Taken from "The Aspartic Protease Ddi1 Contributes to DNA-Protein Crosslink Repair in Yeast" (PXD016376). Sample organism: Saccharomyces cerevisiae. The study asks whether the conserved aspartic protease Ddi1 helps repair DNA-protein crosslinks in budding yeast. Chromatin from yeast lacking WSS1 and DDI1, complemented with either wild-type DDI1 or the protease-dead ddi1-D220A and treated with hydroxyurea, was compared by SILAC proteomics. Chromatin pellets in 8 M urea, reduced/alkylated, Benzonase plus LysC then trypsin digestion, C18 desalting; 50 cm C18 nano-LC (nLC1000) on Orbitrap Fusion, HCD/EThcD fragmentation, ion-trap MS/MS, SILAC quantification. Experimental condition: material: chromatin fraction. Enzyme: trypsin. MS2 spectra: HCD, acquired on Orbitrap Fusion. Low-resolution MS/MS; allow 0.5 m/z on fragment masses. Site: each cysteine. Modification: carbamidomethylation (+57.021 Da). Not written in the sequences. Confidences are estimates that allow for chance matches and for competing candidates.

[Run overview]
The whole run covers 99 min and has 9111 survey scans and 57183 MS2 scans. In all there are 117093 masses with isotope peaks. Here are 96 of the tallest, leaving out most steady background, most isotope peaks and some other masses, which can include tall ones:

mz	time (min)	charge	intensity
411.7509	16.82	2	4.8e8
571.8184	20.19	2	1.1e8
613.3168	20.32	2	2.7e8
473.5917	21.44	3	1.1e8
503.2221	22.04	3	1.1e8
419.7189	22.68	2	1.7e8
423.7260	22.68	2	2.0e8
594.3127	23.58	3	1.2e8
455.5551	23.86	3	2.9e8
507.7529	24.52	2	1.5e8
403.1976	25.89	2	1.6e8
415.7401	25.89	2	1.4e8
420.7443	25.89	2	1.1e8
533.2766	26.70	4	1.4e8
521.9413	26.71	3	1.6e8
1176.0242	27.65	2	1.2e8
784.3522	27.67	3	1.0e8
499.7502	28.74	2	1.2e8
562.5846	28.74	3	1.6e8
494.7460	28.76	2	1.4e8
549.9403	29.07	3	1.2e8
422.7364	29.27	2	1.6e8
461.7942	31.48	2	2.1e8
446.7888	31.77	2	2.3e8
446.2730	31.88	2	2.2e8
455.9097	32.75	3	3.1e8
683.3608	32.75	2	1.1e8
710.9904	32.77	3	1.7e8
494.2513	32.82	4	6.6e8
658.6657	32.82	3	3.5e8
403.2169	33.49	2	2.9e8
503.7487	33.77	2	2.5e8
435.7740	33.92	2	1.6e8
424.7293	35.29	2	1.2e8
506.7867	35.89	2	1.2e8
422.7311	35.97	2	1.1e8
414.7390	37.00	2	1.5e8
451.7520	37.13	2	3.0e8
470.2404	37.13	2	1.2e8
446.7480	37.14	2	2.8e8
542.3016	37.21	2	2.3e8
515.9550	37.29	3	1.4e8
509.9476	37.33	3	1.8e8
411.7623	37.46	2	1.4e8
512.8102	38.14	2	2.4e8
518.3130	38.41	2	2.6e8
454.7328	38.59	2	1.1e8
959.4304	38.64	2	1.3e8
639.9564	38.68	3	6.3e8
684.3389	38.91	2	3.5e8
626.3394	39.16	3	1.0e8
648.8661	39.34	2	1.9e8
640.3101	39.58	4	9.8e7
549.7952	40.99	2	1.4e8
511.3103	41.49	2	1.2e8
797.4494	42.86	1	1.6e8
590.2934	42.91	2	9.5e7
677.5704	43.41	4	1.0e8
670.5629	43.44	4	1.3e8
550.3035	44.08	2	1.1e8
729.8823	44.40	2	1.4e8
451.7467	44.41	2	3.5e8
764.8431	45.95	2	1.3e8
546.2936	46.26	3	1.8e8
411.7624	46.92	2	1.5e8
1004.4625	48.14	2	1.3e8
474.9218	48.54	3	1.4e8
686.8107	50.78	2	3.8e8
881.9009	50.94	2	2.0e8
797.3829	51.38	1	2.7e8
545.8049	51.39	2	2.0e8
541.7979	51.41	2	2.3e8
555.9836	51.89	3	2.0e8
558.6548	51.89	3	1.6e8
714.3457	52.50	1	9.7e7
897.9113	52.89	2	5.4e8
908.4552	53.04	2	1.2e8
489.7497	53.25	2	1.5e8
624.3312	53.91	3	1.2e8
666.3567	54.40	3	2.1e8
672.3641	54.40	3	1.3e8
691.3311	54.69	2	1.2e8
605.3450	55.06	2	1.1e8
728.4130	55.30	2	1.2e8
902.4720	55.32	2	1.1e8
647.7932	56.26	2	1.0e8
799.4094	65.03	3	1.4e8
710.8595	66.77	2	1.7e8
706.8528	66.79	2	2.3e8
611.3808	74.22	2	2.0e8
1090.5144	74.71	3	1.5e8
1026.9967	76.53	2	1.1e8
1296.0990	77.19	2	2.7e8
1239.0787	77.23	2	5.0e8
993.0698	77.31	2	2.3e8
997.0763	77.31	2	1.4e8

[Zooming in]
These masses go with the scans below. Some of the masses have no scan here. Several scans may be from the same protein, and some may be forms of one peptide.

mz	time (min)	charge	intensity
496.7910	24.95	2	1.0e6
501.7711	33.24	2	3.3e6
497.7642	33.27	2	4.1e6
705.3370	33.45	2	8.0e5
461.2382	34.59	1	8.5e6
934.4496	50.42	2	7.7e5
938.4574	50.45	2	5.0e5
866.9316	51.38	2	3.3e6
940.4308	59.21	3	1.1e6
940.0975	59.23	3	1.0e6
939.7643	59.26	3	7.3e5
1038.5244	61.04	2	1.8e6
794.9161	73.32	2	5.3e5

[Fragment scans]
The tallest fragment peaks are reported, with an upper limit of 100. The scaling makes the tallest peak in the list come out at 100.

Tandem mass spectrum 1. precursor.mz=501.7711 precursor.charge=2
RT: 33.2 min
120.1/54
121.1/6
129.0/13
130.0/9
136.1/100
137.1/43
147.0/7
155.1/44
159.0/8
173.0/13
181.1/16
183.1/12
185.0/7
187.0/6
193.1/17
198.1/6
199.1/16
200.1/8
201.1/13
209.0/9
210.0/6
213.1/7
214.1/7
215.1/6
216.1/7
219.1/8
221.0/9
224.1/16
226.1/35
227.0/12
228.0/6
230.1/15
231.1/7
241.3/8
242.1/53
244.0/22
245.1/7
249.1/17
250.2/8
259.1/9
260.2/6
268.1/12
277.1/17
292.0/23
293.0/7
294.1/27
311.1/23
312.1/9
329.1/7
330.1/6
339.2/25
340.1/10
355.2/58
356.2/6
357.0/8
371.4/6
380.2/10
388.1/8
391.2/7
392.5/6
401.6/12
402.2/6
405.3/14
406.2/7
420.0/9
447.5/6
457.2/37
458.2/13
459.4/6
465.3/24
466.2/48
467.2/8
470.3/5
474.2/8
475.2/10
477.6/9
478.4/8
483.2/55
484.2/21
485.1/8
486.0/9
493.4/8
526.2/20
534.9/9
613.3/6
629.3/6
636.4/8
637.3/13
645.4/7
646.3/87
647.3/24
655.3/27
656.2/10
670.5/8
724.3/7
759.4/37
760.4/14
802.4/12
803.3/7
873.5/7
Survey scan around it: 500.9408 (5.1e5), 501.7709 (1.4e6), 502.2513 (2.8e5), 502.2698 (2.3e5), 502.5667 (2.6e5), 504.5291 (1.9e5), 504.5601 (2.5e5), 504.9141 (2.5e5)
ID: ENLYQLSK(+8)
Confidence in the match: secure
Protein: Ribosome assembly factor MRT4 (MRT4, P33201)
Fragment assignments: imm Y = 136.1 | y1 = 155.1 | a2 = 216.1 | y2-H2O = 224.1 | b2-H2O = 226.1 | y2 = 242.1 | b2 = 244.0 | a3 = 329.1 | b3-H2O = 339.2 | y3 = 355.2 | y3 13C = 356.2 | b3 = 357.0 | y6 2+ = 380.2 | y4-H2O = 465.3 | y4 = 483.2 | y4 13C = 484.2 | y5-NH3 = 629.3 | y5 = 646.3 | y5 13C = 647.3 | y6 = 759.4 | y6 13C = 760.4 | y7 = 873.5

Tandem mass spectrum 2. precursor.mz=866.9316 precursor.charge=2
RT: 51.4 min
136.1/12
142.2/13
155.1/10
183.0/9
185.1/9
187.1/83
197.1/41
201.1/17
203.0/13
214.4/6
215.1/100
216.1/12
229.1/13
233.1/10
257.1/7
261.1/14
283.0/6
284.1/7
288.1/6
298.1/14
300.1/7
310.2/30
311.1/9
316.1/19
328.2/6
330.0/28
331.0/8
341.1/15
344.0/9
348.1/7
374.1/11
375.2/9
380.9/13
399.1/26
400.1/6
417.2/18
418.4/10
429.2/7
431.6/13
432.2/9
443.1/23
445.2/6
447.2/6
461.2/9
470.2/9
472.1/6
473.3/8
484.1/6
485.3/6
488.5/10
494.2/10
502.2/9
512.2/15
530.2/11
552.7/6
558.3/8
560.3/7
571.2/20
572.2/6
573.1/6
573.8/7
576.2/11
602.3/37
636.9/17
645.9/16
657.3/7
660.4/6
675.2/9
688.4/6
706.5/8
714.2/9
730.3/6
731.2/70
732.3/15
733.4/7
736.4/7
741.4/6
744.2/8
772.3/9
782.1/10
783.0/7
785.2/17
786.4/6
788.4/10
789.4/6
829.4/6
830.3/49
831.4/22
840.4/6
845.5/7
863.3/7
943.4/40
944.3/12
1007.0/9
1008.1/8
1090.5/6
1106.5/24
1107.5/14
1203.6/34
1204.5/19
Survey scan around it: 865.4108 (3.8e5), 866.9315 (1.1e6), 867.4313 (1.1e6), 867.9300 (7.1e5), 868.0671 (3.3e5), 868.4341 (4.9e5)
ID: ITIDSPYLVCTEGEK(+8)
Confidence in the match: secure
Protein: Ribosome assembly factor MRT4 (MRT4, P33201)
Fragment assignments: imm Y = 136.1 | y1 = 155.1 | a2 = 187.1 | b2-H2O = 197.1 | b2 = 215.1 | y2 = 284.1 | a3 = 300.1 | b3-H2O = 310.2 | b3 = 328.2 | y3 = 341.1 | b4 = 443.1 | y4 = 470.2 | a5 = 502.2 | b5-H2O = 512.2 | b5 = 530.2 | y5 = 571.2 | y5 13C = 572.2 | y10 2+ = 602.3 | y11 2+ = 645.9 | y6-NH3 = 714.2 | y6 = 731.2 | y6 13C = 732.3 | b7-H2O = 772.3 | y7 = 830.3 | y7 13C = 831.4 | y8 = 943.4 | y8 13C = 944.3 | y9 = 1106.5 | y9 13C = 1107.5 | y10 = 1203.6 | y10 13C = 1204.5

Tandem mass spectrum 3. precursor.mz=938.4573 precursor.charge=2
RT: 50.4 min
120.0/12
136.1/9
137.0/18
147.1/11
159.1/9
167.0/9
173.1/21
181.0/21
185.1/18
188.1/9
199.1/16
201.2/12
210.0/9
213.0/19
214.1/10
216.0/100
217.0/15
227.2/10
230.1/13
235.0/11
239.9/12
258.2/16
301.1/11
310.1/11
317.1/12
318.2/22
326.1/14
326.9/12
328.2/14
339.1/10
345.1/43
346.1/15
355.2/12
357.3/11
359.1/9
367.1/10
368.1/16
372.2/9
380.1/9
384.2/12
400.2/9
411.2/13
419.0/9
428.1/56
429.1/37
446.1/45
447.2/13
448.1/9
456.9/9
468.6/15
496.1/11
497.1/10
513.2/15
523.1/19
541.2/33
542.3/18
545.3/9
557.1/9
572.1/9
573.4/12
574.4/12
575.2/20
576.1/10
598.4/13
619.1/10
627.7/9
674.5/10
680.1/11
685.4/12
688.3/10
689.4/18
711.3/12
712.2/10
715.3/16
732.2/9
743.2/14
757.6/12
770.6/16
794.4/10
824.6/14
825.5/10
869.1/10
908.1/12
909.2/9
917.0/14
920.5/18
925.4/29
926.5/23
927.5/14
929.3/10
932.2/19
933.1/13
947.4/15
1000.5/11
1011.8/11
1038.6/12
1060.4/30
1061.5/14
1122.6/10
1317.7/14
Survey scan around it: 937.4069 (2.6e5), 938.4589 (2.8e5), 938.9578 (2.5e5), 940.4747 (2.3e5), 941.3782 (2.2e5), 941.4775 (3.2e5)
ID: SQETIGSLNEEIEQYK(+8)
Confidence in the match: probable
Other contenders: SQETIGSLNEEIQEYK(+8), outside chance
Protein: Protein BIM1 (BIM1, P40013)
Fragment assignments under the best match: imm Y = 136.1 | y1-H2O = 137.0 | b2 = 216.0 | a3 = 317.1 | y2 = 318.2 | b3 = 345.1 | y3-H2O or b4-H2O = 428.1 | b4 or y3 = 446.1 | b5-H2O = 541.2 | y4 = 575.2 | y4 13C = 576.1 | y5 = 688.3 | y8 = 1060.4 | y8 13C = 1061.5 | y11 = 1317.7

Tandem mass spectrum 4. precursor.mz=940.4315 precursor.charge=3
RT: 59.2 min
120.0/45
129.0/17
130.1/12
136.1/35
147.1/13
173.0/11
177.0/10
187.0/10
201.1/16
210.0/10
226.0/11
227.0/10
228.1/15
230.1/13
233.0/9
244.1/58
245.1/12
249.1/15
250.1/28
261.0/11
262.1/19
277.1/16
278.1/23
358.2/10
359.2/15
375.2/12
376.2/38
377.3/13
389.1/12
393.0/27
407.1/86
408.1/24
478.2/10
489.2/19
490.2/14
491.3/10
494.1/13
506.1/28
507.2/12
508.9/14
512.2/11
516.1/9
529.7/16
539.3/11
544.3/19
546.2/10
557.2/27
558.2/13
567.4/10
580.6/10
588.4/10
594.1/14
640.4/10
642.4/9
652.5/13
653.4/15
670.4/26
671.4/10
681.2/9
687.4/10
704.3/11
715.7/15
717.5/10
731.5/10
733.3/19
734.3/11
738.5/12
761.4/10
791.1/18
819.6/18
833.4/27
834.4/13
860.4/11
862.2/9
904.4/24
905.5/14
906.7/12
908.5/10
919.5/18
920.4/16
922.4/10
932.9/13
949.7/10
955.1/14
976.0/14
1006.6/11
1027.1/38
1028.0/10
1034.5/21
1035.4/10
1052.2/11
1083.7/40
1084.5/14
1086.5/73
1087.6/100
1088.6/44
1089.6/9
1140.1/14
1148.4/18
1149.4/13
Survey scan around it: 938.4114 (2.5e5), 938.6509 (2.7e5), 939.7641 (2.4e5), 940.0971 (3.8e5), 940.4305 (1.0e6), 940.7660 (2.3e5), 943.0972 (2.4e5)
ID: KVESILYATAEGFEMNDGEDELNDK via the M+2 peak
Confidence in the match: secure
Protein: Protein BIM1 (BIM1, P40013)
Fragment assignments: imm F = 120.0 | y1-H2O = 129.0 | imm Y = 136.1 | y1 = 147.1 | b2 = 228.1 | y2-H2O = 244.1 | y2 = 262.1 | y3 = 376.2 | y3 13C = 377.3 | y4 = 489.2 | b5 = 557.2 | b5 13C = 558.2 | b6 = 670.4 | b6 13C = 671.4 | y6 = 733.3 | y6 13C = 734.3 | b7 = 833.4 | b7 13C = 834.4 | b8 = 904.4 | b8 13C = 905.5 | y8 = 919.5 | y10 = 1148.4 | y10 13C = 1149.4

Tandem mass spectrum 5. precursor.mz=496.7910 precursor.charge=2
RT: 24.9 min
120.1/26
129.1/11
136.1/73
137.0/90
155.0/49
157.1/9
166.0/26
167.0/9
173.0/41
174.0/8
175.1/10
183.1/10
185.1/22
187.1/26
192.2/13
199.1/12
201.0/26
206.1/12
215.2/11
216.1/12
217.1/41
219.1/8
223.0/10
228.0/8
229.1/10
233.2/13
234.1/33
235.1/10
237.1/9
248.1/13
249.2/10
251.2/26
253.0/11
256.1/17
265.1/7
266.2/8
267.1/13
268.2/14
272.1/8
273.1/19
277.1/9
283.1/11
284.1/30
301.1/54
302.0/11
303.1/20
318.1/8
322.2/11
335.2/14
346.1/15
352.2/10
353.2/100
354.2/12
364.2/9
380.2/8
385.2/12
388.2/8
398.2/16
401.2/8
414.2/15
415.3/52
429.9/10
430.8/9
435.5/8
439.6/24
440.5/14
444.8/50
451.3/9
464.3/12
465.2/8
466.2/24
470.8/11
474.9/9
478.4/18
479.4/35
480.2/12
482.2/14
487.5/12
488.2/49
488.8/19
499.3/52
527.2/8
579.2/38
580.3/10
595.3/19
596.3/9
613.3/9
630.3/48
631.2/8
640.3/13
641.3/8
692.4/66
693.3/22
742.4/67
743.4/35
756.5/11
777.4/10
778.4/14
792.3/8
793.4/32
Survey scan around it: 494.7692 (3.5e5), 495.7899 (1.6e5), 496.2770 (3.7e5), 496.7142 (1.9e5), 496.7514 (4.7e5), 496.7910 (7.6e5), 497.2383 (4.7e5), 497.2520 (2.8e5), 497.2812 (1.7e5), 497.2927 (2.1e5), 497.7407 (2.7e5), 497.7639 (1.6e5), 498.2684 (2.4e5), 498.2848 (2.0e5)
ID: NK(+8)FEIPTK(+8)
Confidence in the match: secure
Protein: Ribosome assembly factor MRT4 (MRT4, P33201)
Fragment assignments: imm F = 120.1 | y1-H2O = 137.0 | y1 = 155.0 | a2 = 223.0 | b2-H2O = 233.2 | b2-NH3 or y4 2+ = 234.1 | b2 = 251.2 | y2 = 256.1 | y3 = 353.2 | y3 13C = 354.2 | b3-H2O = 380.2 | b3 = 398.2 | y4 = 466.2 | precursor-H2O 2+ = 488.2 | b4 = 527.2 | y5 = 595.3 | y5 13C = 596.3 | b5 = 640.3 | y6 = 742.4 | y6 13C = 743.4

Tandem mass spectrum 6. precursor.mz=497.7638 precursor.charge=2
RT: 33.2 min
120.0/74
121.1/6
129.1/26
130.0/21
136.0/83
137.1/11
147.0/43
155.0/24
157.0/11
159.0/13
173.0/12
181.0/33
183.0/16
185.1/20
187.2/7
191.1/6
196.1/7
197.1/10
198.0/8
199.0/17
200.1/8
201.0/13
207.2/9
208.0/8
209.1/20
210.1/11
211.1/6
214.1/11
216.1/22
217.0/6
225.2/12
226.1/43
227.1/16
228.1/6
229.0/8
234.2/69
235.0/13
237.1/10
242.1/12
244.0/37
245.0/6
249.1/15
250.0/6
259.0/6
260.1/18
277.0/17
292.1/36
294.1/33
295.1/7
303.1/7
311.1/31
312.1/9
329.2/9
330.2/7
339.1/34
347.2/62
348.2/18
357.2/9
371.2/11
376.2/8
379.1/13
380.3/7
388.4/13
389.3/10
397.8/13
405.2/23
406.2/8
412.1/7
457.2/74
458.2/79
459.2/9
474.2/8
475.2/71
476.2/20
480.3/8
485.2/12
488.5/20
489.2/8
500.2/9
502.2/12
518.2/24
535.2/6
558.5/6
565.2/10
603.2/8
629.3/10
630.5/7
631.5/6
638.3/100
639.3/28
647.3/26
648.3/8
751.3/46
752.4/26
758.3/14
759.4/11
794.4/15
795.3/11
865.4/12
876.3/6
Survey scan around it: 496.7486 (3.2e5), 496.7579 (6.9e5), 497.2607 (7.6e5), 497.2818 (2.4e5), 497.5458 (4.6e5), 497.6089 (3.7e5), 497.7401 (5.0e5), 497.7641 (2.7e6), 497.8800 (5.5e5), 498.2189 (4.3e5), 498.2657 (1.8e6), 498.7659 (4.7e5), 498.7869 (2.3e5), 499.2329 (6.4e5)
Against scan 1, the neutral mass is about 8.01 Da lighter. The peaks in common include scan 1's b2 and b3. Shifted by that mass: scan 1's y1 to 147.0, y2 to 234.2, y3 to 347.2, y4 to 475.2, y5 to 638.3.
ID: ENLYQLSK
Confidence in the match: secure
Protein: Ribosome assembly factor MRT4 (MRT4, P33201)
Fragment assignments: y1-H2O = 129.1 | imm Y = 136.0 | y1 = 147.0 | a2 or y2-H2O = 216.1 | b2-H2O = 226.1 | y2 = 234.2 | b2 = 244.0 | a3 or y3-H2O = 329.2 | b3-H2O = 339.1 | y3 = 347.2 | b3 = 357.2 | y6 2+ = 376.2 | y4 = 475.2 | y4 13C = 476.2 | b4-H2O = 502.2 | y5 = 638.3 | y5 13C = 639.3 | y6 = 751.3 | y6 13C = 752.4 | y7 = 865.4

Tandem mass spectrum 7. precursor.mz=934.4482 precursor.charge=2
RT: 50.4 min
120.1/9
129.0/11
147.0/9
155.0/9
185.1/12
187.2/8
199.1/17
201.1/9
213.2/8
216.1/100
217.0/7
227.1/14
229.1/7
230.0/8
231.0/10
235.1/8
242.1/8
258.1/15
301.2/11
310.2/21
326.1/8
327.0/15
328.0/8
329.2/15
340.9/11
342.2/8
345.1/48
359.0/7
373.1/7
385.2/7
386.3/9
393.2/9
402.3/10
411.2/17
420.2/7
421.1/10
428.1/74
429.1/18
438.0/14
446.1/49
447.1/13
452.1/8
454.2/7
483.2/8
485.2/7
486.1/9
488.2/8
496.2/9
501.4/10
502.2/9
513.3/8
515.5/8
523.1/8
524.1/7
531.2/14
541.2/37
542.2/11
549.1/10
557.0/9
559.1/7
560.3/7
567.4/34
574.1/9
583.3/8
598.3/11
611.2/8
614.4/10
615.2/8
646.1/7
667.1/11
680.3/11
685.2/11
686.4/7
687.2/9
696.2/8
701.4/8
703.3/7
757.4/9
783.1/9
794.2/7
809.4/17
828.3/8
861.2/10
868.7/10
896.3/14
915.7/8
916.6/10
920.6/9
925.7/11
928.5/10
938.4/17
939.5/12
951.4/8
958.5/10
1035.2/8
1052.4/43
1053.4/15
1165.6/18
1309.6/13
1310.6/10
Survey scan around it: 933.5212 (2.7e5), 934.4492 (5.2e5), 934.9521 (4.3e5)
Relative to scan 3, this peptide measures about 8.02 Da lighter. Recurring here: scan 3's b2 and b3. Shifted by that mass: scan 3's y2 to 310.2, y4 to 567.4, y5 to 680.3, y8 to 1052.4, y11 to 1309.6.
ID: SQETIGSLNEEIEQYK
Confidence in the match: secure
Protein: Protein BIM1 (BIM1, P40013)
Fragment assignments: y1-H2O = 129.0 | y1 = 147.0 | b2-NH3 = 199.1 | b2 = 216.1 | y2 = 310.2 | b3-H2O = 327.0 | b3 = 345.1 | y3-H2O = 420.2 | b4-H2O = 428.1 | b4 = 446.1 | b4 13C = 447.1 | a5 = 531.2 | b5-H2O = 541.2 | b5 = 559.1 | y4 = 567.4 | y9 2+ = 583.3 | b6-H2O = 598.3 | y5 = 680.3 | b7-H2O = 685.2 | b7 = 703.3 | y6 = 809.4 | y7 = 938.4 | y7 13C = 939.5 | y8 = 1052.4 | y8 13C = 1053.4 | y9 = 1165.6 | y11 = 1309.6 | y11 13C = 1310.6

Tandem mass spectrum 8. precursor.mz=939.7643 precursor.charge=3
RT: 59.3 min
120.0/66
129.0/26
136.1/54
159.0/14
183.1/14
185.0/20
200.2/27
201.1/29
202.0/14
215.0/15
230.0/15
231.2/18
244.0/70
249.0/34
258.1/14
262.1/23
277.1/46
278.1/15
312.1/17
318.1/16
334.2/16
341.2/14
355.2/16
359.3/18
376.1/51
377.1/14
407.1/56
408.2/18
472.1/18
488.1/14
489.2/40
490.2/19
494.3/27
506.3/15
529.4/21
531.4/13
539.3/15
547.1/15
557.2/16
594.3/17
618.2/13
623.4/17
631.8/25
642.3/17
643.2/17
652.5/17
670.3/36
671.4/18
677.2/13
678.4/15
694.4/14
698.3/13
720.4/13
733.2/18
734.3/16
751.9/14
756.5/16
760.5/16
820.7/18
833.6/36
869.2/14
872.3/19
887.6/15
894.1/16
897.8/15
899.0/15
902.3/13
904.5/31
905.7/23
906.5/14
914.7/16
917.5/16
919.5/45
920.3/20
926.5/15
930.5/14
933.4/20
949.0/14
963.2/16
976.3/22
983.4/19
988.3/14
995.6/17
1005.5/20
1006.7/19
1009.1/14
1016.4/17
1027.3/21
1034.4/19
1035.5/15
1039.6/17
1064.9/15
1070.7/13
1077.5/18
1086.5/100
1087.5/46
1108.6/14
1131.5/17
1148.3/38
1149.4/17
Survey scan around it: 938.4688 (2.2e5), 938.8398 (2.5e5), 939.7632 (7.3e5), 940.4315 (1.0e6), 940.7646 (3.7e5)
ID: KVESILYATAEGFEMNDGEDELNDK
Confidence in the match: secure
Protein: Protein BIM1 (BIM1, P40013)
Fragment assignments: imm F = 120.0 | imm Y = 136.1 | a2 = 200.2 | y2 = 262.1 | y3 = 376.1 | y3 13C = 377.1 | y4 = 489.2 | b5-H2O or b10 2+ = 539.3 | b5 = 557.2 | y5 = 618.2 | b12 2+ = 631.8 | b6 = 670.3 | b6 13C = 671.4 | y6 = 733.2 | b7 = 833.6 | b8 = 904.5 | b8 13C = 905.7 | y8 = 919.5 | y8 13C = 920.3 | b9 = 1005.5 | y9 = 1034.4 | y9 13C = 1035.5 | y10 = 1148.3 | y10 13C = 1149.4

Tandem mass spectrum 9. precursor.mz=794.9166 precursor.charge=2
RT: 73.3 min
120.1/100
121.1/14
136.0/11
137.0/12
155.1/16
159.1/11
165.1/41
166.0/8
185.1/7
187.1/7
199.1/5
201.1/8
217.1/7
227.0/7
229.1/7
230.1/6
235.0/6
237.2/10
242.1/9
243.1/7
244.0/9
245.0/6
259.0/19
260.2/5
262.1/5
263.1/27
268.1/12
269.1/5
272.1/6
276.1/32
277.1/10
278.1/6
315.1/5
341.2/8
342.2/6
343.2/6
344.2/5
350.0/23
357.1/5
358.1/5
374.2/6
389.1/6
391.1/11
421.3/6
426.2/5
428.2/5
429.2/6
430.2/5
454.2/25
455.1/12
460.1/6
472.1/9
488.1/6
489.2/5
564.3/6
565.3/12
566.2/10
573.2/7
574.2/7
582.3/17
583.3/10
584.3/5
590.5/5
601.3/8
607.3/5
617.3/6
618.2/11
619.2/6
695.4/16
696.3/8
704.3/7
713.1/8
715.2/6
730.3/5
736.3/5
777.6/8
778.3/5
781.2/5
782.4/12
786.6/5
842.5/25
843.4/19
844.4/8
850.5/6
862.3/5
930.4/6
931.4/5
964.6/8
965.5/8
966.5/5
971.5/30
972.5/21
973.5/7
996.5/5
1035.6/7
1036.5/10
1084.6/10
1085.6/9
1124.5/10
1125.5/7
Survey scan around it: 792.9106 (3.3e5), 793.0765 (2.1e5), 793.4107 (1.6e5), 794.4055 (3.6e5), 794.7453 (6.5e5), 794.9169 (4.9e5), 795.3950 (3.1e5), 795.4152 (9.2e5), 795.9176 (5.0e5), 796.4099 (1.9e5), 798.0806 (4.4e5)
ID: FQDNLEFLQWLK(+8)
Confidence in the match: secure
Protein: Protein BIM1 (BIM1, P40013)
Fragment assignments: y1-H2O = 137.0 | y1 = 155.1 | imm W = 159.1 | b2-NH3 = 259.0 | y2 = 268.1 | b2 = 276.1 | b3 = 391.1 | y3 = 454.2 | b4-NH3 = 488.1 | y4-H2O = 564.3 | y4-NH3 = 565.3 | y4 = 582.3 | b5-NH3 = 601.3 | b5 = 618.2 | y5 = 695.4 | y5 13C = 696.3 | b6-NH3 = 730.3 | y6 = 842.5 | y7 = 971.5 | y7 13C = 972.5 | y8 = 1084.6

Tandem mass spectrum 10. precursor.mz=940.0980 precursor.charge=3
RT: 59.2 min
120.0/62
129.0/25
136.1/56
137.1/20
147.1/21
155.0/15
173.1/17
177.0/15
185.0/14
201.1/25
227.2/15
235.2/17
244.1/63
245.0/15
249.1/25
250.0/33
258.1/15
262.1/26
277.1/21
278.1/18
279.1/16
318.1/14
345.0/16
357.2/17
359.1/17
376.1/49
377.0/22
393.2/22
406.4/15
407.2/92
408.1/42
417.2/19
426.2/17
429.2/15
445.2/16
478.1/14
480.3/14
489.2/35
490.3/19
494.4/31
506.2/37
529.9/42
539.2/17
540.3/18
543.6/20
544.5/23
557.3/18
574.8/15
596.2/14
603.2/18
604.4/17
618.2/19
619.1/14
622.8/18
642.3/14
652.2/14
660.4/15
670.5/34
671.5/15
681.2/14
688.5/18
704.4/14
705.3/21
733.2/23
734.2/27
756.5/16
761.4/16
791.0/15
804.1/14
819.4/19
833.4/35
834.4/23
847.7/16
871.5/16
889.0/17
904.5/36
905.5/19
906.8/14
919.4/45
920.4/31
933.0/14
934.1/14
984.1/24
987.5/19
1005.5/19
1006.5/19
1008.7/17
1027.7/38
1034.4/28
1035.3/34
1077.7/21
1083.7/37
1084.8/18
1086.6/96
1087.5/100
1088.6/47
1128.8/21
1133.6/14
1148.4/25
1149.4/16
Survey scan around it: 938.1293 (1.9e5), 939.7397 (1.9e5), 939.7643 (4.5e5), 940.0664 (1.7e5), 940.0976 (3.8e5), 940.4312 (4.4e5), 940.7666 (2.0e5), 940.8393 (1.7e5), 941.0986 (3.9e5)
ID: KVESILYATAEGFEMNDGEDELNDK via the M+1 peak
Confidence in the match: secure
Protein: Protein BIM1 (BIM1, P40013)
Fragment assignments: imm F = 120.0 | y1-H2O = 129.0 | imm Y = 136.1 | y1 = 147.1 | y2 = 262.1 | b3 = 357.2 | y3-NH3 = 359.1 | y3 = 376.1 | b7 2+ = 417.2 | b4-H2O = 426.2 | y4 = 489.2 | b5-H2O or b10 2+ = 539.2 | b5-NH3 = 540.3 | b5 = 557.3 | y5 = 618.2 | b6 = 670.5 | b6 13C = 671.5 | y6 = 733.2 | b7 = 833.4 | b7 13C = 834.4 | y15 2+ = 871.5 | b8 = 904.5 | b8 13C = 905.5 | y8 = 919.4 | y8 13C = 920.4 | b9-H2O = 987.5 | b9 = 1005.5 | y9 = 1034.4 | y10 = 1148.4 | y10 13C = 1149.4

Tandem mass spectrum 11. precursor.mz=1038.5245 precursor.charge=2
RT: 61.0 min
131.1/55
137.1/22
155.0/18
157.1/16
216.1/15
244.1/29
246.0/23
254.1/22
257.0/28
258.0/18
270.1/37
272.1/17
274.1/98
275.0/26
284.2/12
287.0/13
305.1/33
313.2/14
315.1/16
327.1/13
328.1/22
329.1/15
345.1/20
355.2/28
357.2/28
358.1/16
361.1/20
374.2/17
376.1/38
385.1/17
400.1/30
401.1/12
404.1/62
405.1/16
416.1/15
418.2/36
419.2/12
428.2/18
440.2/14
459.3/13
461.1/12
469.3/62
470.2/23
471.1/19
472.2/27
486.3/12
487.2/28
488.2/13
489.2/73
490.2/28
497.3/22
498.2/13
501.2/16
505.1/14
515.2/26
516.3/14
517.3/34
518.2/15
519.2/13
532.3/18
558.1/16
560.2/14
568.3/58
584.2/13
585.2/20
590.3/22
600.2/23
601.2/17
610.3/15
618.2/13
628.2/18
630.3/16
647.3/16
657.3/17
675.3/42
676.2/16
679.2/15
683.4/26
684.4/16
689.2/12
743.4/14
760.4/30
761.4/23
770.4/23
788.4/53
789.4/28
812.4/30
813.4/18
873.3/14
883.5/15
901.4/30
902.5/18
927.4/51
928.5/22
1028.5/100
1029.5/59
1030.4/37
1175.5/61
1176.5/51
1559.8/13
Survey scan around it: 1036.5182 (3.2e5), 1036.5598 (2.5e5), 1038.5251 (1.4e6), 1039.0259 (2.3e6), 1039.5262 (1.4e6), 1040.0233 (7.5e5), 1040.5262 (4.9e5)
ID: LCSGVTGLLFTDEDVNTVK(+8)
Confidence in the match: secure
Protein: Ribosome assembly factor MRT4 (MRT4, P33201)
Fragment assignments: y1-H2O = 137.1 | y1 = 155.0 | a2 = 246.0 | y2 = 254.1 | b2 = 274.1 | y3 = 355.2 | b3 = 361.1 | b4-H2O = 400.1 | b4 = 418.2 | b4 13C = 419.2 | y4 = 469.3 | y4 13C = 470.2 | a5 = 489.2 | b5 = 517.3 | b5 13C = 518.2 | y5 = 568.3 | a6 = 590.3 | b6-H2O = 600.2 | b6 = 618.2 | a7 = 647.3 | b7-H2O = 657.3 | b7 = 675.3 | b7 13C = 676.2 | y6 = 683.4 | a8 = 760.4 | b8-H2O = 770.4 | b8 = 788.4 | b8 13C = 789.4 | y7 = 812.4 | y7 13C = 813.4 | b9-H2O = 883.5 | b9 = 901.4 | b9 13C = 902.5 | y8 = 927.4 | y8 13C = 928.5 | y9 = 1028.5 | y10 = 1175.5 | y10 13C = 1176.5 | y14 = 1559.8

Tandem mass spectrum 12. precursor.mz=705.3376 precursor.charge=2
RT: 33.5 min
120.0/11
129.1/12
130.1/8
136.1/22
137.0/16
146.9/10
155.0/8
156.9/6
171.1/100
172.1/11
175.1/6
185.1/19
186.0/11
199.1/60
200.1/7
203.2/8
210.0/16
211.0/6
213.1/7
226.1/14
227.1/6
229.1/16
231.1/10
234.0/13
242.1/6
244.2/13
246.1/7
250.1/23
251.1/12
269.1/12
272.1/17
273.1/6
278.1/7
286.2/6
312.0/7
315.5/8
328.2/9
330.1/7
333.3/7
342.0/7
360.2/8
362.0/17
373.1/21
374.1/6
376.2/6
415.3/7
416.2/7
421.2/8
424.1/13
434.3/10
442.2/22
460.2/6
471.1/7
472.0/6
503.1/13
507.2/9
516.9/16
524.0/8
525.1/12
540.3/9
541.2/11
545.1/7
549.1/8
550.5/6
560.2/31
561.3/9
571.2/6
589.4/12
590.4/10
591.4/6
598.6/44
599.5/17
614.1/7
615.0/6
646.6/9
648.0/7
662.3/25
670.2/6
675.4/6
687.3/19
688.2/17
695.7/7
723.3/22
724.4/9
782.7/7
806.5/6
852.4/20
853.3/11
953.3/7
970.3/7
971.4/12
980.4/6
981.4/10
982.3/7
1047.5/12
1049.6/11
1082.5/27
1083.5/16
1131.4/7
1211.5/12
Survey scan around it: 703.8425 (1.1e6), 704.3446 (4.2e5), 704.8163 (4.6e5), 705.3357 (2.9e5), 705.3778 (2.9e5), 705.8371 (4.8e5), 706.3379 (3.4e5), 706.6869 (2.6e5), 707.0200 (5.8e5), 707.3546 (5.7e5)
ID: VVETEEYGSFNK(+8)
Confidence in the match: secure
Protein: Vacuolar protein sorting-associated protein 33 (VPS33, P20795)
Fragment assignments: imm F = 120.0 | imm Y = 136.1 | y1 = 155.0 | a2 = 171.1 | b2 = 199.1 | y2 = 269.1 | b3 = 328.2 | y3 = 416.2 | y4 = 503.1 | y5 = 560.2 | y5 13C = 561.3 | b6 = 687.3 | y6 = 723.3 | y6 13C = 724.4 | y7 = 852.4 | y7 13C = 853.3 | y8 = 981.4 | y8 13C = 982.3 | y9 = 1082.5 | y9 13C = 1083.5 | y10 = 1211.5

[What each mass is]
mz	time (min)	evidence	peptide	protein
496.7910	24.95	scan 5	NK(+8)FEIPTK(+8)	MRT4
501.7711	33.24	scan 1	ENLYQLSK(+8)	MRT4
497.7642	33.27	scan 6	ENLYQLSK	MRT4
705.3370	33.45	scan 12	VVETEEYGSFNK(+8)	VPS33
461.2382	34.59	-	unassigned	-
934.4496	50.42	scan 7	SQETIGSLNEEIEQYK	BIM1
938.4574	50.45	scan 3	SQETIGSLNEEIEQYK(+8)	BIM1
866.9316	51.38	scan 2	ITIDSPYLVCTEGEK(+8)	MRT4
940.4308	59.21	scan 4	KVESILYATAEGFEMNDGEDELNDK via the M+2 peak	BIM1
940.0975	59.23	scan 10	KVESILYATAEGFEMNDGEDELNDK via the M+1 peak	BIM1
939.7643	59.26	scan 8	KVESILYATAEGFEMNDGEDELNDK	BIM1
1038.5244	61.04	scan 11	LCSGVTGLLFTDEDVNTVK(+8)	MRT4
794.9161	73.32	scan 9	FQDNLEFLQWLK(+8)	BIM1

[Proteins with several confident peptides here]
- Scans 1, 2, 5, 6 and 11: 4 peptides of Ribosome assembly factor MRT4 (MRT4, P33201). These scans cover residues 87-113, 167-174 and 180-194 of its 236 residues.
- Scans 3, 4, 7, 8, 9 and 10: 3 peptides of Protein BIM1 (BIM1, P40013). These scans cover residues 92-103, 192-207 and 267-291 of its 344 residues.